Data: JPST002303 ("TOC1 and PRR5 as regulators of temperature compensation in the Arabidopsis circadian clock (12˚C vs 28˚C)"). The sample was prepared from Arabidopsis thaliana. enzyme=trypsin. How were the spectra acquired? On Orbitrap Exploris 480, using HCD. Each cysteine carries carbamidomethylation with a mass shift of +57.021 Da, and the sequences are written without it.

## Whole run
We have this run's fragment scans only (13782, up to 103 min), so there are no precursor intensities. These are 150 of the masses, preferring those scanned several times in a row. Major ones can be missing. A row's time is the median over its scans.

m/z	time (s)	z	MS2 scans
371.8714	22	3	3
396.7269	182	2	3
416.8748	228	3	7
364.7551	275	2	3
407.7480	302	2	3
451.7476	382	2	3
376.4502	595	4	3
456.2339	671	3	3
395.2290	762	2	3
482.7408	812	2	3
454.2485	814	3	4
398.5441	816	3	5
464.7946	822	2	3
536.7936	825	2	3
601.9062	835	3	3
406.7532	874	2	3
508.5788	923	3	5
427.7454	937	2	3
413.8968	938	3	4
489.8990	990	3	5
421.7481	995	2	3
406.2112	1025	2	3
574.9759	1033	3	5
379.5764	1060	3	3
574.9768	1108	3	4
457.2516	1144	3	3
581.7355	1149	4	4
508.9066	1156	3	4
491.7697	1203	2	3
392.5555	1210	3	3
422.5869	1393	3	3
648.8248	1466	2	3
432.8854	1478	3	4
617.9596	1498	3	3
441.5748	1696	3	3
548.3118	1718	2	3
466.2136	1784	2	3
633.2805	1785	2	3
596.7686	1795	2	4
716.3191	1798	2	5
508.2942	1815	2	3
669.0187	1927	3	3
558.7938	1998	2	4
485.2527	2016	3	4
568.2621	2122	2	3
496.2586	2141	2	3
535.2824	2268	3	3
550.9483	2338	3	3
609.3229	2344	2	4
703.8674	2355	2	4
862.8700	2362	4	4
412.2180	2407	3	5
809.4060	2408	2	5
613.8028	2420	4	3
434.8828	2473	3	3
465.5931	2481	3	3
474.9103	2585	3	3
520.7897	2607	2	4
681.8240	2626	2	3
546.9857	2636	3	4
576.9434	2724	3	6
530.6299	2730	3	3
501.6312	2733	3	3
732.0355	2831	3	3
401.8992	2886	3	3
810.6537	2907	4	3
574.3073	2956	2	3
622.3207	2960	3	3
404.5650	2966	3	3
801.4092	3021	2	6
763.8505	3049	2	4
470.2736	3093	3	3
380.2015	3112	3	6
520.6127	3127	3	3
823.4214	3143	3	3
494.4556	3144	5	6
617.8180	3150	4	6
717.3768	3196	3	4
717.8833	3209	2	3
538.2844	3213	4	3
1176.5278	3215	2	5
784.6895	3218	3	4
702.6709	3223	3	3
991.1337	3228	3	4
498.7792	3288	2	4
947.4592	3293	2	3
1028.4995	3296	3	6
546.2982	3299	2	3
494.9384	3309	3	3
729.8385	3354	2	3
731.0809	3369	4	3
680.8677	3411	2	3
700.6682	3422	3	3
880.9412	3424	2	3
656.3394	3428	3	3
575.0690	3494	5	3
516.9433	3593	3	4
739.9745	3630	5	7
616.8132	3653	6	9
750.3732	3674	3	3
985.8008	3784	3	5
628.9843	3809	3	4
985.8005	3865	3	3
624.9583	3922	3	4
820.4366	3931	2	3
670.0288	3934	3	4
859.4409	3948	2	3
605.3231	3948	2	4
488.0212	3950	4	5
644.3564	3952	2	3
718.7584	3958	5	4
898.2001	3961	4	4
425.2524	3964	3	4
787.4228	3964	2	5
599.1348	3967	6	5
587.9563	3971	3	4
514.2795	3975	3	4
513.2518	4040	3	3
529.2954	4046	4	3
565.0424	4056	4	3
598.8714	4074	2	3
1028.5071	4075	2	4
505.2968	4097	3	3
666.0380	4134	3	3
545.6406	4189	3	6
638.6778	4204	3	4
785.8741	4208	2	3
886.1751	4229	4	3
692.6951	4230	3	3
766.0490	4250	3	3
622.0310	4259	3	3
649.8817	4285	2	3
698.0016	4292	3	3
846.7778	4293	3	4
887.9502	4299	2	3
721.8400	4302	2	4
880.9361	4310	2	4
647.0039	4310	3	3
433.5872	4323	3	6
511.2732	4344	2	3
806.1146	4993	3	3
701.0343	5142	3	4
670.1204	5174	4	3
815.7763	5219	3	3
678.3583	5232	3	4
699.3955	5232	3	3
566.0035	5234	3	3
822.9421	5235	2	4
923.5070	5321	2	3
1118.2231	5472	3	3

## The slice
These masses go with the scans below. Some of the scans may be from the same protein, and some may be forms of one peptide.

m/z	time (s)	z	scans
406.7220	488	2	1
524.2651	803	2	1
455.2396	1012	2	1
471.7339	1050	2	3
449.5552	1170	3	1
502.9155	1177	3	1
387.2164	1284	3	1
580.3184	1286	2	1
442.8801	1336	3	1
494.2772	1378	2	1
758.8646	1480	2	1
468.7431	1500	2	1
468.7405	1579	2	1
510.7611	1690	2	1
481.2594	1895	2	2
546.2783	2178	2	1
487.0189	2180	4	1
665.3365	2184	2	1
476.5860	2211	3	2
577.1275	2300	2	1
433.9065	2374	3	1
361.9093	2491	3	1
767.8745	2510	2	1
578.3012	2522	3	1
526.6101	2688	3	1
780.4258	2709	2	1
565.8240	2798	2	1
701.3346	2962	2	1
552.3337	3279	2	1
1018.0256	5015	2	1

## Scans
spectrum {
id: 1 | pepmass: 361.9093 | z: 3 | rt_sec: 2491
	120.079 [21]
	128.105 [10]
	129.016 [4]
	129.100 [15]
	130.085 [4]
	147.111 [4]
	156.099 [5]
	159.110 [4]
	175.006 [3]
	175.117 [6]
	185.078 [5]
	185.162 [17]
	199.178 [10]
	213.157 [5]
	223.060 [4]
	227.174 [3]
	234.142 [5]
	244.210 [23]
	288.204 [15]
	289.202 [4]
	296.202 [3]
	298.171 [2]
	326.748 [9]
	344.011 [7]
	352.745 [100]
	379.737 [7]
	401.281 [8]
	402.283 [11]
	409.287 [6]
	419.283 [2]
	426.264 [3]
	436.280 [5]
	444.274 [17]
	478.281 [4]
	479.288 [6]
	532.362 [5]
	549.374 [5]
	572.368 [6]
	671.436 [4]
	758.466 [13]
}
Annotation: 147.111 -> y1, 234.142 -> y2, 444.274 -> y4, 572.368 -> y5, 671.436 -> y6, 758.466 -> y7, 379.737 -> y7^2, 436.280 -> y8^2, 213.157 -> b2, 129.100 -> y1-H2O, 130.085 -> y1-NH3, 426.264 -> y4-H2O, 185.162 -> a2, 298.171 -> int PLS
Suggested sequence: VLLSVKPLSK
How sure: 0.99
Protein: Paired amphipathic helix protein Sin3-like 2 (SNL2, Q9LFQ3)

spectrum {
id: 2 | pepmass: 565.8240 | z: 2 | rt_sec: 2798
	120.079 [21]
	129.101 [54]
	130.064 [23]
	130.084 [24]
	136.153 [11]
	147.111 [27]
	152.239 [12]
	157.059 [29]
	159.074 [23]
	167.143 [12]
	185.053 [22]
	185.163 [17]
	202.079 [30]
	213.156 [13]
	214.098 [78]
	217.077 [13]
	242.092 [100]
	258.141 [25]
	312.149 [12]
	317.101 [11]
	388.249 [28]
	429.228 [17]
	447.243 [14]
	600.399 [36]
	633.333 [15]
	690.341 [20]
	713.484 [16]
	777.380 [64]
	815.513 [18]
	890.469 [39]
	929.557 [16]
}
Annotation: 147.111 -> y1, 388.249 -> y3, 600.399 -> y5, 713.484 -> y6, 929.557 -> y8, 202.079 -> b2, 317.101 -> b3, 129.101 -> y1-H2O, 130.084 -> y1-NH3, 258.141 -> y2-NH3, 185.053 -> b2-NH3, 429.228 -> int DTLV
Suggested sequence: SNDTLVILQK
How sure: 0.99
Protein: E3 ubiquitin-protein ligase PRT6 (PRT6, F4KCC2)

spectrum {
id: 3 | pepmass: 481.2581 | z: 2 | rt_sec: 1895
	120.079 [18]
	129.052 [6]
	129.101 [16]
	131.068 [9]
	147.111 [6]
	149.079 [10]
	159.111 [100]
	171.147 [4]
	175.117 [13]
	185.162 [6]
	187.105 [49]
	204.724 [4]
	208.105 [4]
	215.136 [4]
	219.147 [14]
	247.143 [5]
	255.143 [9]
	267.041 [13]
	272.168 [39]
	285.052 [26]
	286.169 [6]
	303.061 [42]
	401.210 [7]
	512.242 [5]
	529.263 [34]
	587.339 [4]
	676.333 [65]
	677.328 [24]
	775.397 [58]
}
Annotation: 175.117 -> y1, 272.168 -> y2, 401.210 -> y3, 529.263 -> y4, 676.333 -> y5, 775.397 -> y6, 187.105 -> b2, 286.169 -> b3, 255.143 -> y2-NH3, 512.242 -> y4-NH3, 159.111 -> a2, 219.147 -> int VF-CO, 247.143 -> int VF, 120.079 -> imm(F)
Suggested sequence: SVVFQEPR
How sure: 0.99
Protein: Phosphoenolpyruvate carboxylase 3 (PPC3, Q84VW9) (or a close relative)

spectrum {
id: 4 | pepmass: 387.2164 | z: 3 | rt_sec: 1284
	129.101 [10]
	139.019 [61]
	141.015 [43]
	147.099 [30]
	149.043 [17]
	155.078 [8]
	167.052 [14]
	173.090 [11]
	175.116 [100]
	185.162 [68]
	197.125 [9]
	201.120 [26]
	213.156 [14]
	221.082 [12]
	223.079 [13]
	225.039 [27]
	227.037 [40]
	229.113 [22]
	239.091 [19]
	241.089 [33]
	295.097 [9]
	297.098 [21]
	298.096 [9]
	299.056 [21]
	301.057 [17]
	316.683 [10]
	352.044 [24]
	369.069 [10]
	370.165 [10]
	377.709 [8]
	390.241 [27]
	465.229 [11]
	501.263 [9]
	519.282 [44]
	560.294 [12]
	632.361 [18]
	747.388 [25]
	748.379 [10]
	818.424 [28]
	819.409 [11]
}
Annotation: 175.116 -> y1, 390.241 -> y3, 519.282 -> y4, 632.361 -> y5, 316.683 -> y5^2, 747.388 -> y6, 818.424 -> y7, 213.156 -> b2, 501.263 -> y4-H2O, 465.229 -> y8-H2O^2, 185.162 -> a2
Suggested sequence: LVEADIESKR
How sure: 0.99
Protein: Polyprotein of EF-Ts, chloroplastic (PETs, Q9SZD6)

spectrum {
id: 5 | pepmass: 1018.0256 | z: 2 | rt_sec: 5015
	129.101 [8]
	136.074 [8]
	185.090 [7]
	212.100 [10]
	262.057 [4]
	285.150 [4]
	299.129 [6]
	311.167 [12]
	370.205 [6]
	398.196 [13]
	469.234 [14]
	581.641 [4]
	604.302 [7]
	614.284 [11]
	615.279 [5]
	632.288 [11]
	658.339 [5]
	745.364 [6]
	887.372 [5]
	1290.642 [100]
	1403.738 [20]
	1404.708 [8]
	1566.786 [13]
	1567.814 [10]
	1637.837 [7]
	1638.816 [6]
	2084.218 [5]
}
Annotation: 1290.642 -> y12, 1403.738 -> y13, 1566.786 -> y14, 1637.837 -> y15, 185.090 -> b2, 299.129 -> b3, 398.196 -> b4, 469.234 -> b5, 632.288 -> b6, 745.364 -> b7, 614.284 -> b6-H2O, 615.279 -> b6-NH3, 370.205 -> a4, 604.302 -> a6, 212.100 -> int PN, 285.150 -> int NVA, 311.167 -> int PNV, 136.074 -> imm(Y)
Suggested sequence: SPNVAYLPGGQSMLFALNR
How sure: 0.90
Protein: Prohibitin-3, mitochondrial (PHB3, O04331)

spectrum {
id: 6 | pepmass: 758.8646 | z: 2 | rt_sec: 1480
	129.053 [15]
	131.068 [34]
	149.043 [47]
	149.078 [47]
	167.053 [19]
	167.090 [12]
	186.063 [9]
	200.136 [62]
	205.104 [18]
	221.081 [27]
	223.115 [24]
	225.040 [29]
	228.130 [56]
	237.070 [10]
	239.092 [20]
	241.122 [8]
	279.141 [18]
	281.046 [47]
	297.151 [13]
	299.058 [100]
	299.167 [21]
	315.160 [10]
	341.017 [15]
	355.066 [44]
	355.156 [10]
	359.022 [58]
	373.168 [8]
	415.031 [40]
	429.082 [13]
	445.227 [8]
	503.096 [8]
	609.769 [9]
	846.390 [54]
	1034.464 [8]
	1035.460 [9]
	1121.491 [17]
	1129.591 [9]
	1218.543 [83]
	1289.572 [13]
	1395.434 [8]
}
Annotation: 846.390 -> y8, 1034.464 -> y10, 1121.491 -> y11, 1218.543 -> y12, 609.769 -> y12^2, 1289.572 -> y13, 228.130 -> b2, 299.167 -> b3, 200.136 -> a2, 373.168 -> int PSST, 1035.460 -> y10 M+1
Suggested sequence: NIAPSSTPSAGETER
How sure: 0.90
Protein: Protein ENHANCED DISEASE RESISTANCE 4 (EDR4, Q9FHK4)

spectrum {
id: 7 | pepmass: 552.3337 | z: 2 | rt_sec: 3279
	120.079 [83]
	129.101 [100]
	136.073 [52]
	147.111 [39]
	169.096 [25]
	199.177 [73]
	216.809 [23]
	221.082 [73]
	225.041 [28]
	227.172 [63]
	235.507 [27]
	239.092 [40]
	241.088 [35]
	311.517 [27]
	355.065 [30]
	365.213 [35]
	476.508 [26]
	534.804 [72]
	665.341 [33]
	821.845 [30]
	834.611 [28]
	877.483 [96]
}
Annotation: 147.111 -> y1, 365.213 -> y3, 665.341 -> y5, 877.483 -> y7, 227.172 -> b2, 129.101 -> y1-H2O, 199.177 -> a2, 120.079 -> imm(F), 136.073 -> imm(Y)
Suggested sequence: LILVYHFAK
How sure: 0.98
Protein: Ubiquitin C-terminal hydrolase 12 (UBP12, Q9FPT1)

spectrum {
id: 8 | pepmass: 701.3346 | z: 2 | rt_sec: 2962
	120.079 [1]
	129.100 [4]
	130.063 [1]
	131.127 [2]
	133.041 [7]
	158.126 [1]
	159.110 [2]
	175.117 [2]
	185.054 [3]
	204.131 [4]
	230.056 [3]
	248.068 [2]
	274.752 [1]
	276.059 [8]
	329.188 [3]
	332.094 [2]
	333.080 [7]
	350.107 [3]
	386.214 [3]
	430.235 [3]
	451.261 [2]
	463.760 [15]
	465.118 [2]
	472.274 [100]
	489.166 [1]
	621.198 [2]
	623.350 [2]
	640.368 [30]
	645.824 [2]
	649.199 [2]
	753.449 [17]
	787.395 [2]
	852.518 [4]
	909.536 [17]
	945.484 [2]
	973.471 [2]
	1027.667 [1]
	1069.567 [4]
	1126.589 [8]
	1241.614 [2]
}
Annotation: 175.117 -> y1, 329.188 -> y3, 430.235 -> y4, 640.368 -> y6, 753.449 -> y7, 852.518 -> y8, 909.536 -> y9, 1069.567 -> y10, 1126.589 -> y11, 1241.614 -> y12, 276.059 -> b2, 333.080 -> b3, 649.199 -> b6, 133.041 -> a1, 248.068 -> a2
Suggested sequence: CDGCGVLPITGPR
How sure: 0.99
Protein: Protein NBR1 homolog (NBR1, Q9SB64)

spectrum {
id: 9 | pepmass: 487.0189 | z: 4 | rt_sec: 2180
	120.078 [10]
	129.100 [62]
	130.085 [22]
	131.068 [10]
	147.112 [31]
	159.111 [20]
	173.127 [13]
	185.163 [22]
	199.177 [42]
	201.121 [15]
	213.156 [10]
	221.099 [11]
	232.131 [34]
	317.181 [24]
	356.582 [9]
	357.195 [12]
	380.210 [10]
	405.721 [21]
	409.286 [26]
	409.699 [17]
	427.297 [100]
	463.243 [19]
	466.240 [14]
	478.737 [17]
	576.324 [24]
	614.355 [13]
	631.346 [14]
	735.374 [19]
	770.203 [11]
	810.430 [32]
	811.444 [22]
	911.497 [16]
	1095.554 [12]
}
Annotation: 147.112 -> y1, 463.243 -> y5, 232.131 -> y5^2, 576.324 -> y6, 357.195 -> y7^2, 810.430 -> y8, 405.721 -> y8^2, 911.497 -> y9, 735.374 -> b6, 129.100 -> y1-H2O, 130.085 -> y1-NH3, 317.181 -> y3-H2O, 199.177 -> a2
Suggested sequence: LIQHENVTVTPHLGASTK
How sure: 0.90
Protein: D-3-phosphoglycerate dehydrogenase 2, chloroplastic (PGDH2, O04130)

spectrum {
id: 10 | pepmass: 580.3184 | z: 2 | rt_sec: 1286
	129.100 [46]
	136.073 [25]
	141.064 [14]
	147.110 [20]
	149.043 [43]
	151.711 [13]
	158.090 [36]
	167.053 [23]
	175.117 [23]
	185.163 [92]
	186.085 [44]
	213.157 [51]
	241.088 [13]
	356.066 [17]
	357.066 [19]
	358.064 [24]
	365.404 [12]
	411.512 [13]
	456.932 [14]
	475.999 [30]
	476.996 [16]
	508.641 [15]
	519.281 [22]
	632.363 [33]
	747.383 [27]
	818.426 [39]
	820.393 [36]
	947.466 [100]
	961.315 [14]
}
Same neutral mass as scan 4, at another charge and at about the same time. The peaks in common include that scan's b2, y1, y4, y5, y6 and y7.
Annotation: 175.117 -> y1, 519.281 -> y4, 632.363 -> y5, 747.383 -> y6, 818.426 -> y7, 947.466 -> y8, 213.157 -> b2, 158.090 -> y1-NH3, 185.163 -> a2
Suggested sequence: LVEADIESKR
How sure: 0.99
Protein: Polyprotein of EF-Ts, chloroplastic (PETs, Q9SZD6)

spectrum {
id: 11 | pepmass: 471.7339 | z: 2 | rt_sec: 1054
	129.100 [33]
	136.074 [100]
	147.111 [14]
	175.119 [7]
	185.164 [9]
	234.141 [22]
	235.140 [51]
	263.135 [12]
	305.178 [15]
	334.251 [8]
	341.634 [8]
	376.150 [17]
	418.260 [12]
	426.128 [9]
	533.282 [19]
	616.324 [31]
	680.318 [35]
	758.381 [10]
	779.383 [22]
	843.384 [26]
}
Annotation: 147.111 -> y1, 234.141 -> y2, 305.178 -> y3, 418.260 -> y4, 533.282 -> y5, 680.318 -> y6, 843.384 -> y7, 263.135 -> b2, 129.100 -> y1-H2O, 616.324 -> y6-CH4SO, 779.383 -> y7-CH4SO, 235.140 -> a2, 376.150 -> int M[Oxidation]DL, 426.128 -> int YM[Oxidation]D, 136.074 -> imm(Y)
Suggested sequence: VYM[Oxidation]DLASK
How sure: 0.99
Protein: Protein NBR1 homolog (NBR1, Q9SB64)

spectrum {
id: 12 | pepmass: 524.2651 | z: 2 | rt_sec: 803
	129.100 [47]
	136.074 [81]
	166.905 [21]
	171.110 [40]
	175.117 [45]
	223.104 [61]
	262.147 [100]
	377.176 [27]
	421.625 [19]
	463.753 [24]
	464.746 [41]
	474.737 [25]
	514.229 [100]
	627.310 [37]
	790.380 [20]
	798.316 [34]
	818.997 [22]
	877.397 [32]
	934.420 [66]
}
Annotation: 175.117 -> y1, 262.147 -> y2, 377.176 -> y3, 514.229 -> y4, 627.310 -> y5, 790.380 -> y6, 877.397 -> y7, 934.420 -> y8, 171.110 -> b2, 136.074 -> imm(Y)
Suggested sequence: IGSYIHDSR
How sure: 0.99
Protein: Polyprotein of EF-Ts, chloroplastic (PETs, Q9SZD6)

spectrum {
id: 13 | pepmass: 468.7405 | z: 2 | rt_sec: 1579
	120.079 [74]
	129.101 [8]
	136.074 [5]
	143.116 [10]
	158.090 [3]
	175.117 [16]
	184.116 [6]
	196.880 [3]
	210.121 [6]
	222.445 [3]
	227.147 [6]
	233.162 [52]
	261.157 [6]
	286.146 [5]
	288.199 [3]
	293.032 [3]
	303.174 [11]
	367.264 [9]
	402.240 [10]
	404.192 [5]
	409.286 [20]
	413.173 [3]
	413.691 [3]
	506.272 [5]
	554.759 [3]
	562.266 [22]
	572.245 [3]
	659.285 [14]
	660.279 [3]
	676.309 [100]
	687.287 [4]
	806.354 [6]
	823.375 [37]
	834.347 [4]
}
Annotation: 175.117 -> y1, 303.174 -> y2, 402.240 -> y3, 562.266 -> y4, 676.309 -> y5, 823.375 -> y6, 261.157 -> b2, 158.090 -> y1-NH3, 286.146 -> y2-NH3, 659.285 -> y5-NH3, 806.354 -> y6-NH3, 233.162 -> a2, 120.079 -> imm(F)
Suggested sequence: LFNCVQR
How sure: 0.99
Protein: Glutathione S-transferase 3, mitochondrial (At1g65820, F4IBL0)

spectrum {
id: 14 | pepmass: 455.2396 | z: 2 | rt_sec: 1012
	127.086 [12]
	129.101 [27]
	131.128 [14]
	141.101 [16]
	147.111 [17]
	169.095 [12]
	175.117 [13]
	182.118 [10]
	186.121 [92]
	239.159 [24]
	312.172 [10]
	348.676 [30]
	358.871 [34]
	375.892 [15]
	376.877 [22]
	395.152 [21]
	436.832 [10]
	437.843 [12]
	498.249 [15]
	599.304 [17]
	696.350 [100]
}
Annotation: 175.117 -> y1, 312.172 -> y2, 498.249 -> y3, 599.304 -> y4, 696.350 -> y5, 348.676 -> y5^2, 186.121 -> a2
Suggested sequence: NVPTWHR
How sure: 0.99
Protein: hypothetical protein (AT9943_LOCUS19623, A0A7G2FBV7) (or a close relative)

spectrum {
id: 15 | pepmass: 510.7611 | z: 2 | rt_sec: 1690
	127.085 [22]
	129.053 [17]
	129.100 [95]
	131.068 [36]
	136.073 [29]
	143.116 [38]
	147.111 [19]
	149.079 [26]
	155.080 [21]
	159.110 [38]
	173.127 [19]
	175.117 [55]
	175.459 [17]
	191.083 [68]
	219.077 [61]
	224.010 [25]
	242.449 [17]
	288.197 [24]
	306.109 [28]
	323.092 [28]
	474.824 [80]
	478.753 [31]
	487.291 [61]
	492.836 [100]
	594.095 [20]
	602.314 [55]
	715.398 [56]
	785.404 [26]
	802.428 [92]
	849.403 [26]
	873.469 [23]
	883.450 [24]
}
Annotation: 175.117 -> y1, 288.197 -> y2, 487.291 -> y4, 602.314 -> y5, 715.398 -> y6, 802.428 -> y7, 873.469 -> y8, 219.077 -> b2, 306.109 -> b3, 785.404 -> y7-NH3, 155.080 -> b2-CH4SO, 191.083 -> a2, 478.753 -> parent-CH4SO^2
Suggested sequence: M[Oxidation]ASIDAQLR
How sure: 0.99
Protein: Phosphoenolpyruvate carboxylase 3 (PPC3, Q84VW9) (or a close relative)

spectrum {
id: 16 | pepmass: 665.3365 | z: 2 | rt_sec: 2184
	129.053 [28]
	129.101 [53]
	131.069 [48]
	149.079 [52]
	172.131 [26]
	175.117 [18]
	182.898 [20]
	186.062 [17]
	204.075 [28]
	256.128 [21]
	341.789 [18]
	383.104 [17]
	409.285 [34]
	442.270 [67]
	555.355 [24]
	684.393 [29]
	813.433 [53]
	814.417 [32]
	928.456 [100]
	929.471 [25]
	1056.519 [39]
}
Annotation: 175.117 -> y1, 442.270 -> y4, 555.355 -> y5, 684.393 -> y6, 813.433 -> y7, 928.456 -> y8, 1056.519 -> y9, 256.128 -> b3-H2O
Suggested sequence: SSVQDEELPVAR
How sure: 0.99
Protein: Protein ENHANCED DISEASE RESISTANCE 4 (EDR4, Q9FHK4)

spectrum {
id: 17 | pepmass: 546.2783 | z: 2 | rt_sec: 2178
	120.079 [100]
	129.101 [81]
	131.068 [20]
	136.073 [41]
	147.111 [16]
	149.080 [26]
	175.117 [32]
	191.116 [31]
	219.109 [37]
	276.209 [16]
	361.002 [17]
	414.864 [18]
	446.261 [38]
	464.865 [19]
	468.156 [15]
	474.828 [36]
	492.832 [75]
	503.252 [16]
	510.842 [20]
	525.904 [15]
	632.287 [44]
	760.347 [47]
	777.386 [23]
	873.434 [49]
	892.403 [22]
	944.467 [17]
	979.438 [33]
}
Annotation: 175.117 -> y1, 503.252 -> y4, 632.287 -> y5, 760.347 -> y6, 873.434 -> y7, 944.467 -> y8, 219.109 -> b2, 191.116 -> a2, 120.079 -> imm(F)
Suggested sequence: FALQEDVNR
How sure: 0.99
Protein: hypothetical protein (AT9943_LOCUS7311, A0A7G2E7Z7)

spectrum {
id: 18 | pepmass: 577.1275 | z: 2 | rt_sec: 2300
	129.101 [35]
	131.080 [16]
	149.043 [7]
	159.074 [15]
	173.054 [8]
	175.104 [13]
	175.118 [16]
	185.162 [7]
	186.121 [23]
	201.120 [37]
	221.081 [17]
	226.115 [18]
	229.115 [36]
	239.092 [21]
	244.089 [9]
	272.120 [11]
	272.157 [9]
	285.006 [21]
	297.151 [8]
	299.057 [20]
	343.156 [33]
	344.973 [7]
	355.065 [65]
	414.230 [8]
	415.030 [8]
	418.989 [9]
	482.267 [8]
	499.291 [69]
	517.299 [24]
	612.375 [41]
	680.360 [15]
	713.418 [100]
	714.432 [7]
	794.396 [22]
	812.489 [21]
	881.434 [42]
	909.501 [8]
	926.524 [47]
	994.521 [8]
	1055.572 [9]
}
Annotation: none
Suggested sequence: unidentified

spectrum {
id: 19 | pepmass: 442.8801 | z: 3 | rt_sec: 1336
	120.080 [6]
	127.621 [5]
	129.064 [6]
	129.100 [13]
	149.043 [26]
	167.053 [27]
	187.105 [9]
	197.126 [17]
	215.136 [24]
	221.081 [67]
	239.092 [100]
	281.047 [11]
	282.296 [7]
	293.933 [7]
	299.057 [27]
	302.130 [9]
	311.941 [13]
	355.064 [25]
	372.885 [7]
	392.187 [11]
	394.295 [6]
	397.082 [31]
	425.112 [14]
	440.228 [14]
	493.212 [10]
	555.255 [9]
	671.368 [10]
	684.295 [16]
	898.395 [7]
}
Annotation: 440.228 -> y3, 555.255 -> y4, 684.295 -> y5, 392.187 -> y6^2, 898.395 -> y7, 493.212 -> y8^2, 215.136 -> a2
Suggested sequence: EIVSDVEDHQR
How sure: 0.99
Protein: Protein ENHANCED DISEASE RESISTANCE 4 (EDR4, Q9FHK4)

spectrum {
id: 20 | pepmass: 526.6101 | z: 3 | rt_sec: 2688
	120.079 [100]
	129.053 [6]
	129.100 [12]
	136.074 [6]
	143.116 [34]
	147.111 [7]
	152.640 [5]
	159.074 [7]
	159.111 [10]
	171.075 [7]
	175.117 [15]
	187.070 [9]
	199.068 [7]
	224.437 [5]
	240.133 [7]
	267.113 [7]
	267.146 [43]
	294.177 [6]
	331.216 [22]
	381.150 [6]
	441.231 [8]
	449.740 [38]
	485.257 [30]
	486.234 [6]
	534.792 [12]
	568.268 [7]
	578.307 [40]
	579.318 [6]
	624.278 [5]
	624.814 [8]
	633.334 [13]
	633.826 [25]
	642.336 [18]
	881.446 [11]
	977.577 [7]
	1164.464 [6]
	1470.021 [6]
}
Annotation: 175.117 -> y1, 331.216 -> y2, 449.740 -> y9^2, 485.257 -> y10^2, 534.792 -> y11^2, 578.307 -> y12^2, 642.336 -> y13^2, 486.234 -> y4-NH3, 881.446 -> y9-NH3, 441.231 -> y9-NH3^2, 633.334 -> y13-H2O^2, 633.826 -> y13-NH3^2, 267.146 -> a2, 120.079 -> imm(F)
Suggested sequence: FFQSVAPGGLAGDRR
How sure: 0.99
Protein: Protein ROOT HAIR DEFECTIVE 3 (RHD3, P93042)

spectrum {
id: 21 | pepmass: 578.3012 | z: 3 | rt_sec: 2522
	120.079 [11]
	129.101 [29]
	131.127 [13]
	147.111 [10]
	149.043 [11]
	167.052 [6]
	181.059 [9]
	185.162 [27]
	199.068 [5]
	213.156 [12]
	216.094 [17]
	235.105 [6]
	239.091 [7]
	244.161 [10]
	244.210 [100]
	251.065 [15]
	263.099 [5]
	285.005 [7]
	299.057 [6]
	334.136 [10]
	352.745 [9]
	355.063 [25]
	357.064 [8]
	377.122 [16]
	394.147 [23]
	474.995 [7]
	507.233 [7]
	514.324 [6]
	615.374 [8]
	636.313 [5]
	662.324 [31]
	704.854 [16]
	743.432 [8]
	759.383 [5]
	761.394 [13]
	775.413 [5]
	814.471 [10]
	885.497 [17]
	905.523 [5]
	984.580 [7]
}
Annotation: 147.111 -> y1, 244.161 -> y2, 514.324 -> y5, 615.374 -> y6, 743.432 -> y7, 814.471 -> y8, 885.497 -> y9, 984.580 -> y10, 759.383 -> y15^2, 216.094 -> b2, 129.101 -> y1-H2O, 199.068 -> b2-NH3, 120.079 -> imm(F)
Suggested sequence: SQDFAAEVAAQTAAKPK
How sure: 0.90
Protein: Polyprotein of EF-Ts, chloroplastic (PETs, Q9SZD6)

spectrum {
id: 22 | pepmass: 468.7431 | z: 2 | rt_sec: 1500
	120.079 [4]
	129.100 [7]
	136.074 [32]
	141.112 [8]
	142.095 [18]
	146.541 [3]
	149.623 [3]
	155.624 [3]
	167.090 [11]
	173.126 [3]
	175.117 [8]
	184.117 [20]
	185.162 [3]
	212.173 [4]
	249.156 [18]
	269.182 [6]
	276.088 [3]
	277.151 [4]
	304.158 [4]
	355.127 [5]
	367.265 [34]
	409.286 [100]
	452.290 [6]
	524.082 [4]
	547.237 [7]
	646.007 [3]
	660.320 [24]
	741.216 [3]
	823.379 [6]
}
Annotation: 175.117 -> y1, 304.158 -> y2, 547.237 -> y4, 660.320 -> y5, 823.379 -> y6, 277.151 -> b2, 249.156 -> a2, 136.074 -> imm(Y)
Suggested sequence: LYLNEER
How sure: 0.99
Protein: E3 ubiquitin-protein ligase PRT6 (PRT6, F4KCC2)

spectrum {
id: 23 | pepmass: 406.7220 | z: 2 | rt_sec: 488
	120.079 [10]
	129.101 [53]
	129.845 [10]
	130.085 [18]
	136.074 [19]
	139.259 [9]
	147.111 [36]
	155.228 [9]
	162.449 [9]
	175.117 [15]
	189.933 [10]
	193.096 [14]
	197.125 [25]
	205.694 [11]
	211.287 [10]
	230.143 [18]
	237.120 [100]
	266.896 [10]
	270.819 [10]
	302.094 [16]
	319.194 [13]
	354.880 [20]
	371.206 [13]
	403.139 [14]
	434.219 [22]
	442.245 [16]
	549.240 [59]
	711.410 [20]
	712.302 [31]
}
Annotation: 147.111 -> y1, 371.206 -> b3, 442.245 -> b4, 129.101 -> y1-H2O, 130.085 -> y1-NH3
Suggested sequence: KQNASHK
How sure: 0.40
Other candidates: something else 0.60
Protein: CP-type G domain-containing protein (AN1_LOCUS915, A0A654ED25), if the peptide is right

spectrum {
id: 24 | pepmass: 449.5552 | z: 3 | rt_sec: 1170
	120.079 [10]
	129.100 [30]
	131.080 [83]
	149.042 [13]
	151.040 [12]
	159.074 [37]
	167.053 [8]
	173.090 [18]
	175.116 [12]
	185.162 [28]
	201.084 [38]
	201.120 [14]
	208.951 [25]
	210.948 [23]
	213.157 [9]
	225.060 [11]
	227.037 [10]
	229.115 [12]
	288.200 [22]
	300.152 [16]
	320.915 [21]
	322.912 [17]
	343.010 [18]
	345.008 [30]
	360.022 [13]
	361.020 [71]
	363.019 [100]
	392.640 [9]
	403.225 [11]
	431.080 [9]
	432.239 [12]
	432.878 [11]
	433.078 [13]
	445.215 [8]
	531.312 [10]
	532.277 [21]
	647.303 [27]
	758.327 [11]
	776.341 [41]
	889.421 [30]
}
Annotation: 532.277 -> y5, 647.303 -> y6, 776.341 -> y7, 889.421 -> y8, 445.215 -> y8^2, 159.074 -> b2, 129.100 -> y1-H2O, 758.327 -> y7-H2O, 131.080 -> a2, 300.152 -> int AEV
Suggested sequence: SAAEVIEDGDRGK
How sure: 0.90
Protein: E3 ubiquitin-protein ligase PRT6 (PRT6, F4KCC2)

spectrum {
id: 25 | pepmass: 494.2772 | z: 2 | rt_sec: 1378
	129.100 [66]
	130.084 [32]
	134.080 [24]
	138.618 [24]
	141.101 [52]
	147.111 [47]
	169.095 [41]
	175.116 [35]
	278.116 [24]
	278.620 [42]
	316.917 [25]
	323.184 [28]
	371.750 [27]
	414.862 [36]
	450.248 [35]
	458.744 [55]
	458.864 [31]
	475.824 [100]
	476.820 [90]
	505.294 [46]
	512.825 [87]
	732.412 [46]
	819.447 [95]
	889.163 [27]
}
Annotation: 147.111 -> y1, 505.294 -> y5, 732.412 -> y7, 819.447 -> y8, 169.095 -> b2, 129.100 -> y1-H2O, 130.084 -> y1-NH3, 450.248 -> y9-NH3^2, 141.101 -> a2
Suggested sequence: APSNLGSTLK
How sure: 0.90
Protein: Serine/threonine protein phosphatase 2A regulatory subunit B''beta (B''BETA, Q5QIT3) (or a close relative)

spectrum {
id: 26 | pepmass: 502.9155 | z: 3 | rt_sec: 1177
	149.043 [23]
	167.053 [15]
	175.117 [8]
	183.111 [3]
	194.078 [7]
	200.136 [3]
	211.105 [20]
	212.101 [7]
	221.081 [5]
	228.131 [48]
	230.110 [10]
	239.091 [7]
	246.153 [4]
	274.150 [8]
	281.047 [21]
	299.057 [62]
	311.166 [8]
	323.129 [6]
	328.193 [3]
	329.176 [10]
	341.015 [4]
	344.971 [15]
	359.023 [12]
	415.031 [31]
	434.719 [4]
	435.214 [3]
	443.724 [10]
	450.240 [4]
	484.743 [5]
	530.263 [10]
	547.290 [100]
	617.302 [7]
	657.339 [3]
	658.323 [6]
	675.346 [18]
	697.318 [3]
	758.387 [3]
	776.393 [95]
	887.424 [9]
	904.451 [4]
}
Annotation: none
Suggested sequence: no reliable match

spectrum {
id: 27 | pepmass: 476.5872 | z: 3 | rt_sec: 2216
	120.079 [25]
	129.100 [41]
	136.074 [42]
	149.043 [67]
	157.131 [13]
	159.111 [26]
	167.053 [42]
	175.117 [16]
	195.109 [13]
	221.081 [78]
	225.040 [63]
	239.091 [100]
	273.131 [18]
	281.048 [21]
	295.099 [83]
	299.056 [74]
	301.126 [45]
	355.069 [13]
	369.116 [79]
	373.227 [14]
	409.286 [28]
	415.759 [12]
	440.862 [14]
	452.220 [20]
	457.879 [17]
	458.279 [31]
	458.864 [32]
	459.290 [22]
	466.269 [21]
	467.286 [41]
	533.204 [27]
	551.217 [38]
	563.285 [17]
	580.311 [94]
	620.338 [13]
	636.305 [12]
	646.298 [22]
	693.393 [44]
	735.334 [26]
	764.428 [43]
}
Annotation: 466.269 -> y3, 580.311 -> y4, 693.393 -> y5, 764.428 -> y6, 301.126 -> b2, 551.217 -> b4, 735.334 -> b6, 129.100 -> y1-H2O, 563.285 -> y4-NH3, 533.204 -> b4-H2O, 273.131 -> a2, 136.074 -> imm(Y)
Suggested sequence: HYYSIAINYRK
How sure: 0.99
Protein: 26S proteasome non-ATPase regulatory subunit 14 homolog (RPN11, Q9LT08)

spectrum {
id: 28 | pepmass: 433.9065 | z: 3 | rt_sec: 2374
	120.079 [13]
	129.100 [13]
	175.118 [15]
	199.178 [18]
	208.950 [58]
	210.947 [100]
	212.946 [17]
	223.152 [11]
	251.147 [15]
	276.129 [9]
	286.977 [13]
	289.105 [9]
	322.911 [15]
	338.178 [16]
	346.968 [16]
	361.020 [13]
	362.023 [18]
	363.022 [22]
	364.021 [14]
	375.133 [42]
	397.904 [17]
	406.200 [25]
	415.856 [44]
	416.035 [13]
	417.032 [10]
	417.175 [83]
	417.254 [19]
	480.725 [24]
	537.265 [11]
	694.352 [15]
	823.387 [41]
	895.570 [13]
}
Annotation: 175.118 -> y1, 338.178 -> y2, 694.352 -> y5, 823.387 -> y6, 480.725 -> y7^2, 537.265 -> y8^2, 199.178 -> a2
Suggested sequence: ILLHEENIYR
How sure: 0.99
Protein: Paired amphipathic helix protein Sin3-like 2 (SNL2, Q9LFQ3)

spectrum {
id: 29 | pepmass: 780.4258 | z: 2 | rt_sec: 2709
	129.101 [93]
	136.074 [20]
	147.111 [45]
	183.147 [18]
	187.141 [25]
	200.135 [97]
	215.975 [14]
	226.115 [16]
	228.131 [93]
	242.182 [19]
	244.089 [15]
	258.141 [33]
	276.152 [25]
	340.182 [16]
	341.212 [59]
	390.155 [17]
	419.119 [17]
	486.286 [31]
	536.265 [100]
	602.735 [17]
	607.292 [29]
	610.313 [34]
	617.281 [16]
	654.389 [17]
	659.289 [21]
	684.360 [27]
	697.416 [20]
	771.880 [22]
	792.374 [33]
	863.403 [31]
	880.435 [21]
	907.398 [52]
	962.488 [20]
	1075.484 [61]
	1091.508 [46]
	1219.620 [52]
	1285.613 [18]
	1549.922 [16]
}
Annotation: 147.111 -> y1, 276.152 -> y2, 536.265 -> y4, 792.374 -> y7, 962.488 -> y9, 1219.620 -> y11, 610.313 -> y11^2, 228.131 -> b2, 341.212 -> b3, 697.416 -> b6, 129.101 -> y1-H2O, 258.141 -> y2-H2O, 200.135 -> a2, 242.182 -> int IK, 136.074 -> imm(Y)
Suggested sequence: NLIKEVAGQAPYEK
How sure: 0.99
Protein: Large ribosomal subunit protein eL36y (RPL36B, Q9M352) (or a close relative)

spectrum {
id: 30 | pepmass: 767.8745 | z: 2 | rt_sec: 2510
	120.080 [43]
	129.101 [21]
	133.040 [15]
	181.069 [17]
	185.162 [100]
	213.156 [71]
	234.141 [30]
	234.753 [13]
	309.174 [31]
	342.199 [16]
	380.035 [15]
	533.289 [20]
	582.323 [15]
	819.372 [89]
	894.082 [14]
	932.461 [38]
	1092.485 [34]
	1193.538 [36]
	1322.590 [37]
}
Annotation: 234.141 -> y2, 533.289 -> y5, 819.372 -> y8, 932.461 -> y9, 1092.485 -> y10, 1193.538 -> y11, 1322.590 -> y12, 213.156 -> b2, 342.199 -> b3, 129.101 -> y1-H2O, 185.162 -> a2, 133.040 -> imm(C(cam))
Suggested sequence: VLETCLGNDEGISK
How sure: 0.99
Protein: E3 ubiquitin-protein ligase PRT6 (PRT6, F4KCC2)

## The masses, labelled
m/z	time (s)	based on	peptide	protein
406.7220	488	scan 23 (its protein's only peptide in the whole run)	KQNASHK (only a guess)	CP-type G domain-containing protein (A0A654ED25), if the peptide is right (rests on one peptide)
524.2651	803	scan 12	IGSYIHDSR	PETs
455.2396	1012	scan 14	NVPTWHR	hypothetical protein (A0A7G2FBV7) (or a close relative)
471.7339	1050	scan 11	VYM[Oxidation]DLASK	NBR1
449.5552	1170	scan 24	SAAEVIEDGDRGK	PRT6
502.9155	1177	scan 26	not assigned	-
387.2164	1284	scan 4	LVEADIESKR	PETs
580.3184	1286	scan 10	LVEADIESKR	PETs
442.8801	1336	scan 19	EIVSDVEDHQR	EDR4
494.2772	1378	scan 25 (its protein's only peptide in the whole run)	APSNLGSTLK	B''BETA (or a close relative) (rests on one peptide)
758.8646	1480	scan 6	NIAPSSTPSAGETER	EDR4
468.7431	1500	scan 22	LYLNEER	PRT6
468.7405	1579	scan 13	LFNCVQR	Glutathione S-transferase 3, mitochondrial (F4IBL0)
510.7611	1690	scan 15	M[Oxidation]ASIDAQLR	PPC3 (or a close relative)
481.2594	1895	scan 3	SVVFQEPR	PPC3 (or a close relative)
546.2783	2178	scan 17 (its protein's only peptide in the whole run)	FALQEDVNR	hypothetical protein (A0A7G2E7Z7) (rests on one peptide)
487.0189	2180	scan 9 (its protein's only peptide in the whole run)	LIQHENVTVTPHLGASTK	PGDH2 (rests on one peptide)
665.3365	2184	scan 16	SSVQDEELPVAR	EDR4
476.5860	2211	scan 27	HYYSIAINYRK	RPN11
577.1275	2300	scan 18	not assigned	-
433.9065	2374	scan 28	ILLHEENIYR	SNL2
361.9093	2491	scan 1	VLLSVKPLSK	SNL2
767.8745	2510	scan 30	VLETCLGNDEGISK	PRT6
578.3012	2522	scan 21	SQDFAAEVAAQTAAKPK	PETs
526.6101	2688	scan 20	FFQSVAPGGLAGDRR	RHD3
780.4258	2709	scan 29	NLIKEVAGQAPYEK	RPL36B (or a close relative)
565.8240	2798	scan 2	SNDTLVILQK	PRT6
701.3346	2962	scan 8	CDGCGVLPITGPR	NBR1
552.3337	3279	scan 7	LILVYHFAK	UBP12
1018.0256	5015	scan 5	SPNVAYLPGGQSMLFALNR	PHB3

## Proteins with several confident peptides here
- Scans 1 and 28: 2 peptides of Paired amphipathic helix protein Sin3-like 2 (SNL2, Q9LFQ3). These scans cover residues 1047-1056 and 1219-1228 of its 1367 residues.
- Scans 2, 22, 24 and 30: 4 peptides of E3 ubiquitin-protein ligase PRT6 (PRT6, F4KCC2). These scans cover residues 232-241, 564-577, 1489-1501 and 1970-1976 of its 2006 residues.
- Scans 3 and 15: 2 peptides of Phosphoenolpyruvate carboxylase 3 (PPC3, Q84VW9). These scans cover residues 9-17 and 727-734 of its 968 residues. Each could also come from a close relative.
- Scans 4, 10, 12 and 21: 3 peptides of Polyprotein of EF-Ts, chloroplastic (PETs, Q9SZD6). These scans cover residues 190-199, 719-735 and 815-823 of its 953 residues.
- Scans 6, 16 and 19: 3 peptides of Protein ENHANCED DISEASE RESISTANCE 4 (EDR4, Q9FHK4). These scans cover residues 45-59, 454-464 and 578-589 of its 615 residues.
- Scans 8 and 11: 2 peptides of Protein NBR1 homolog (NBR1, Q9SB64). These scans cover residues 140-147 and 291-303 of its 704 residues.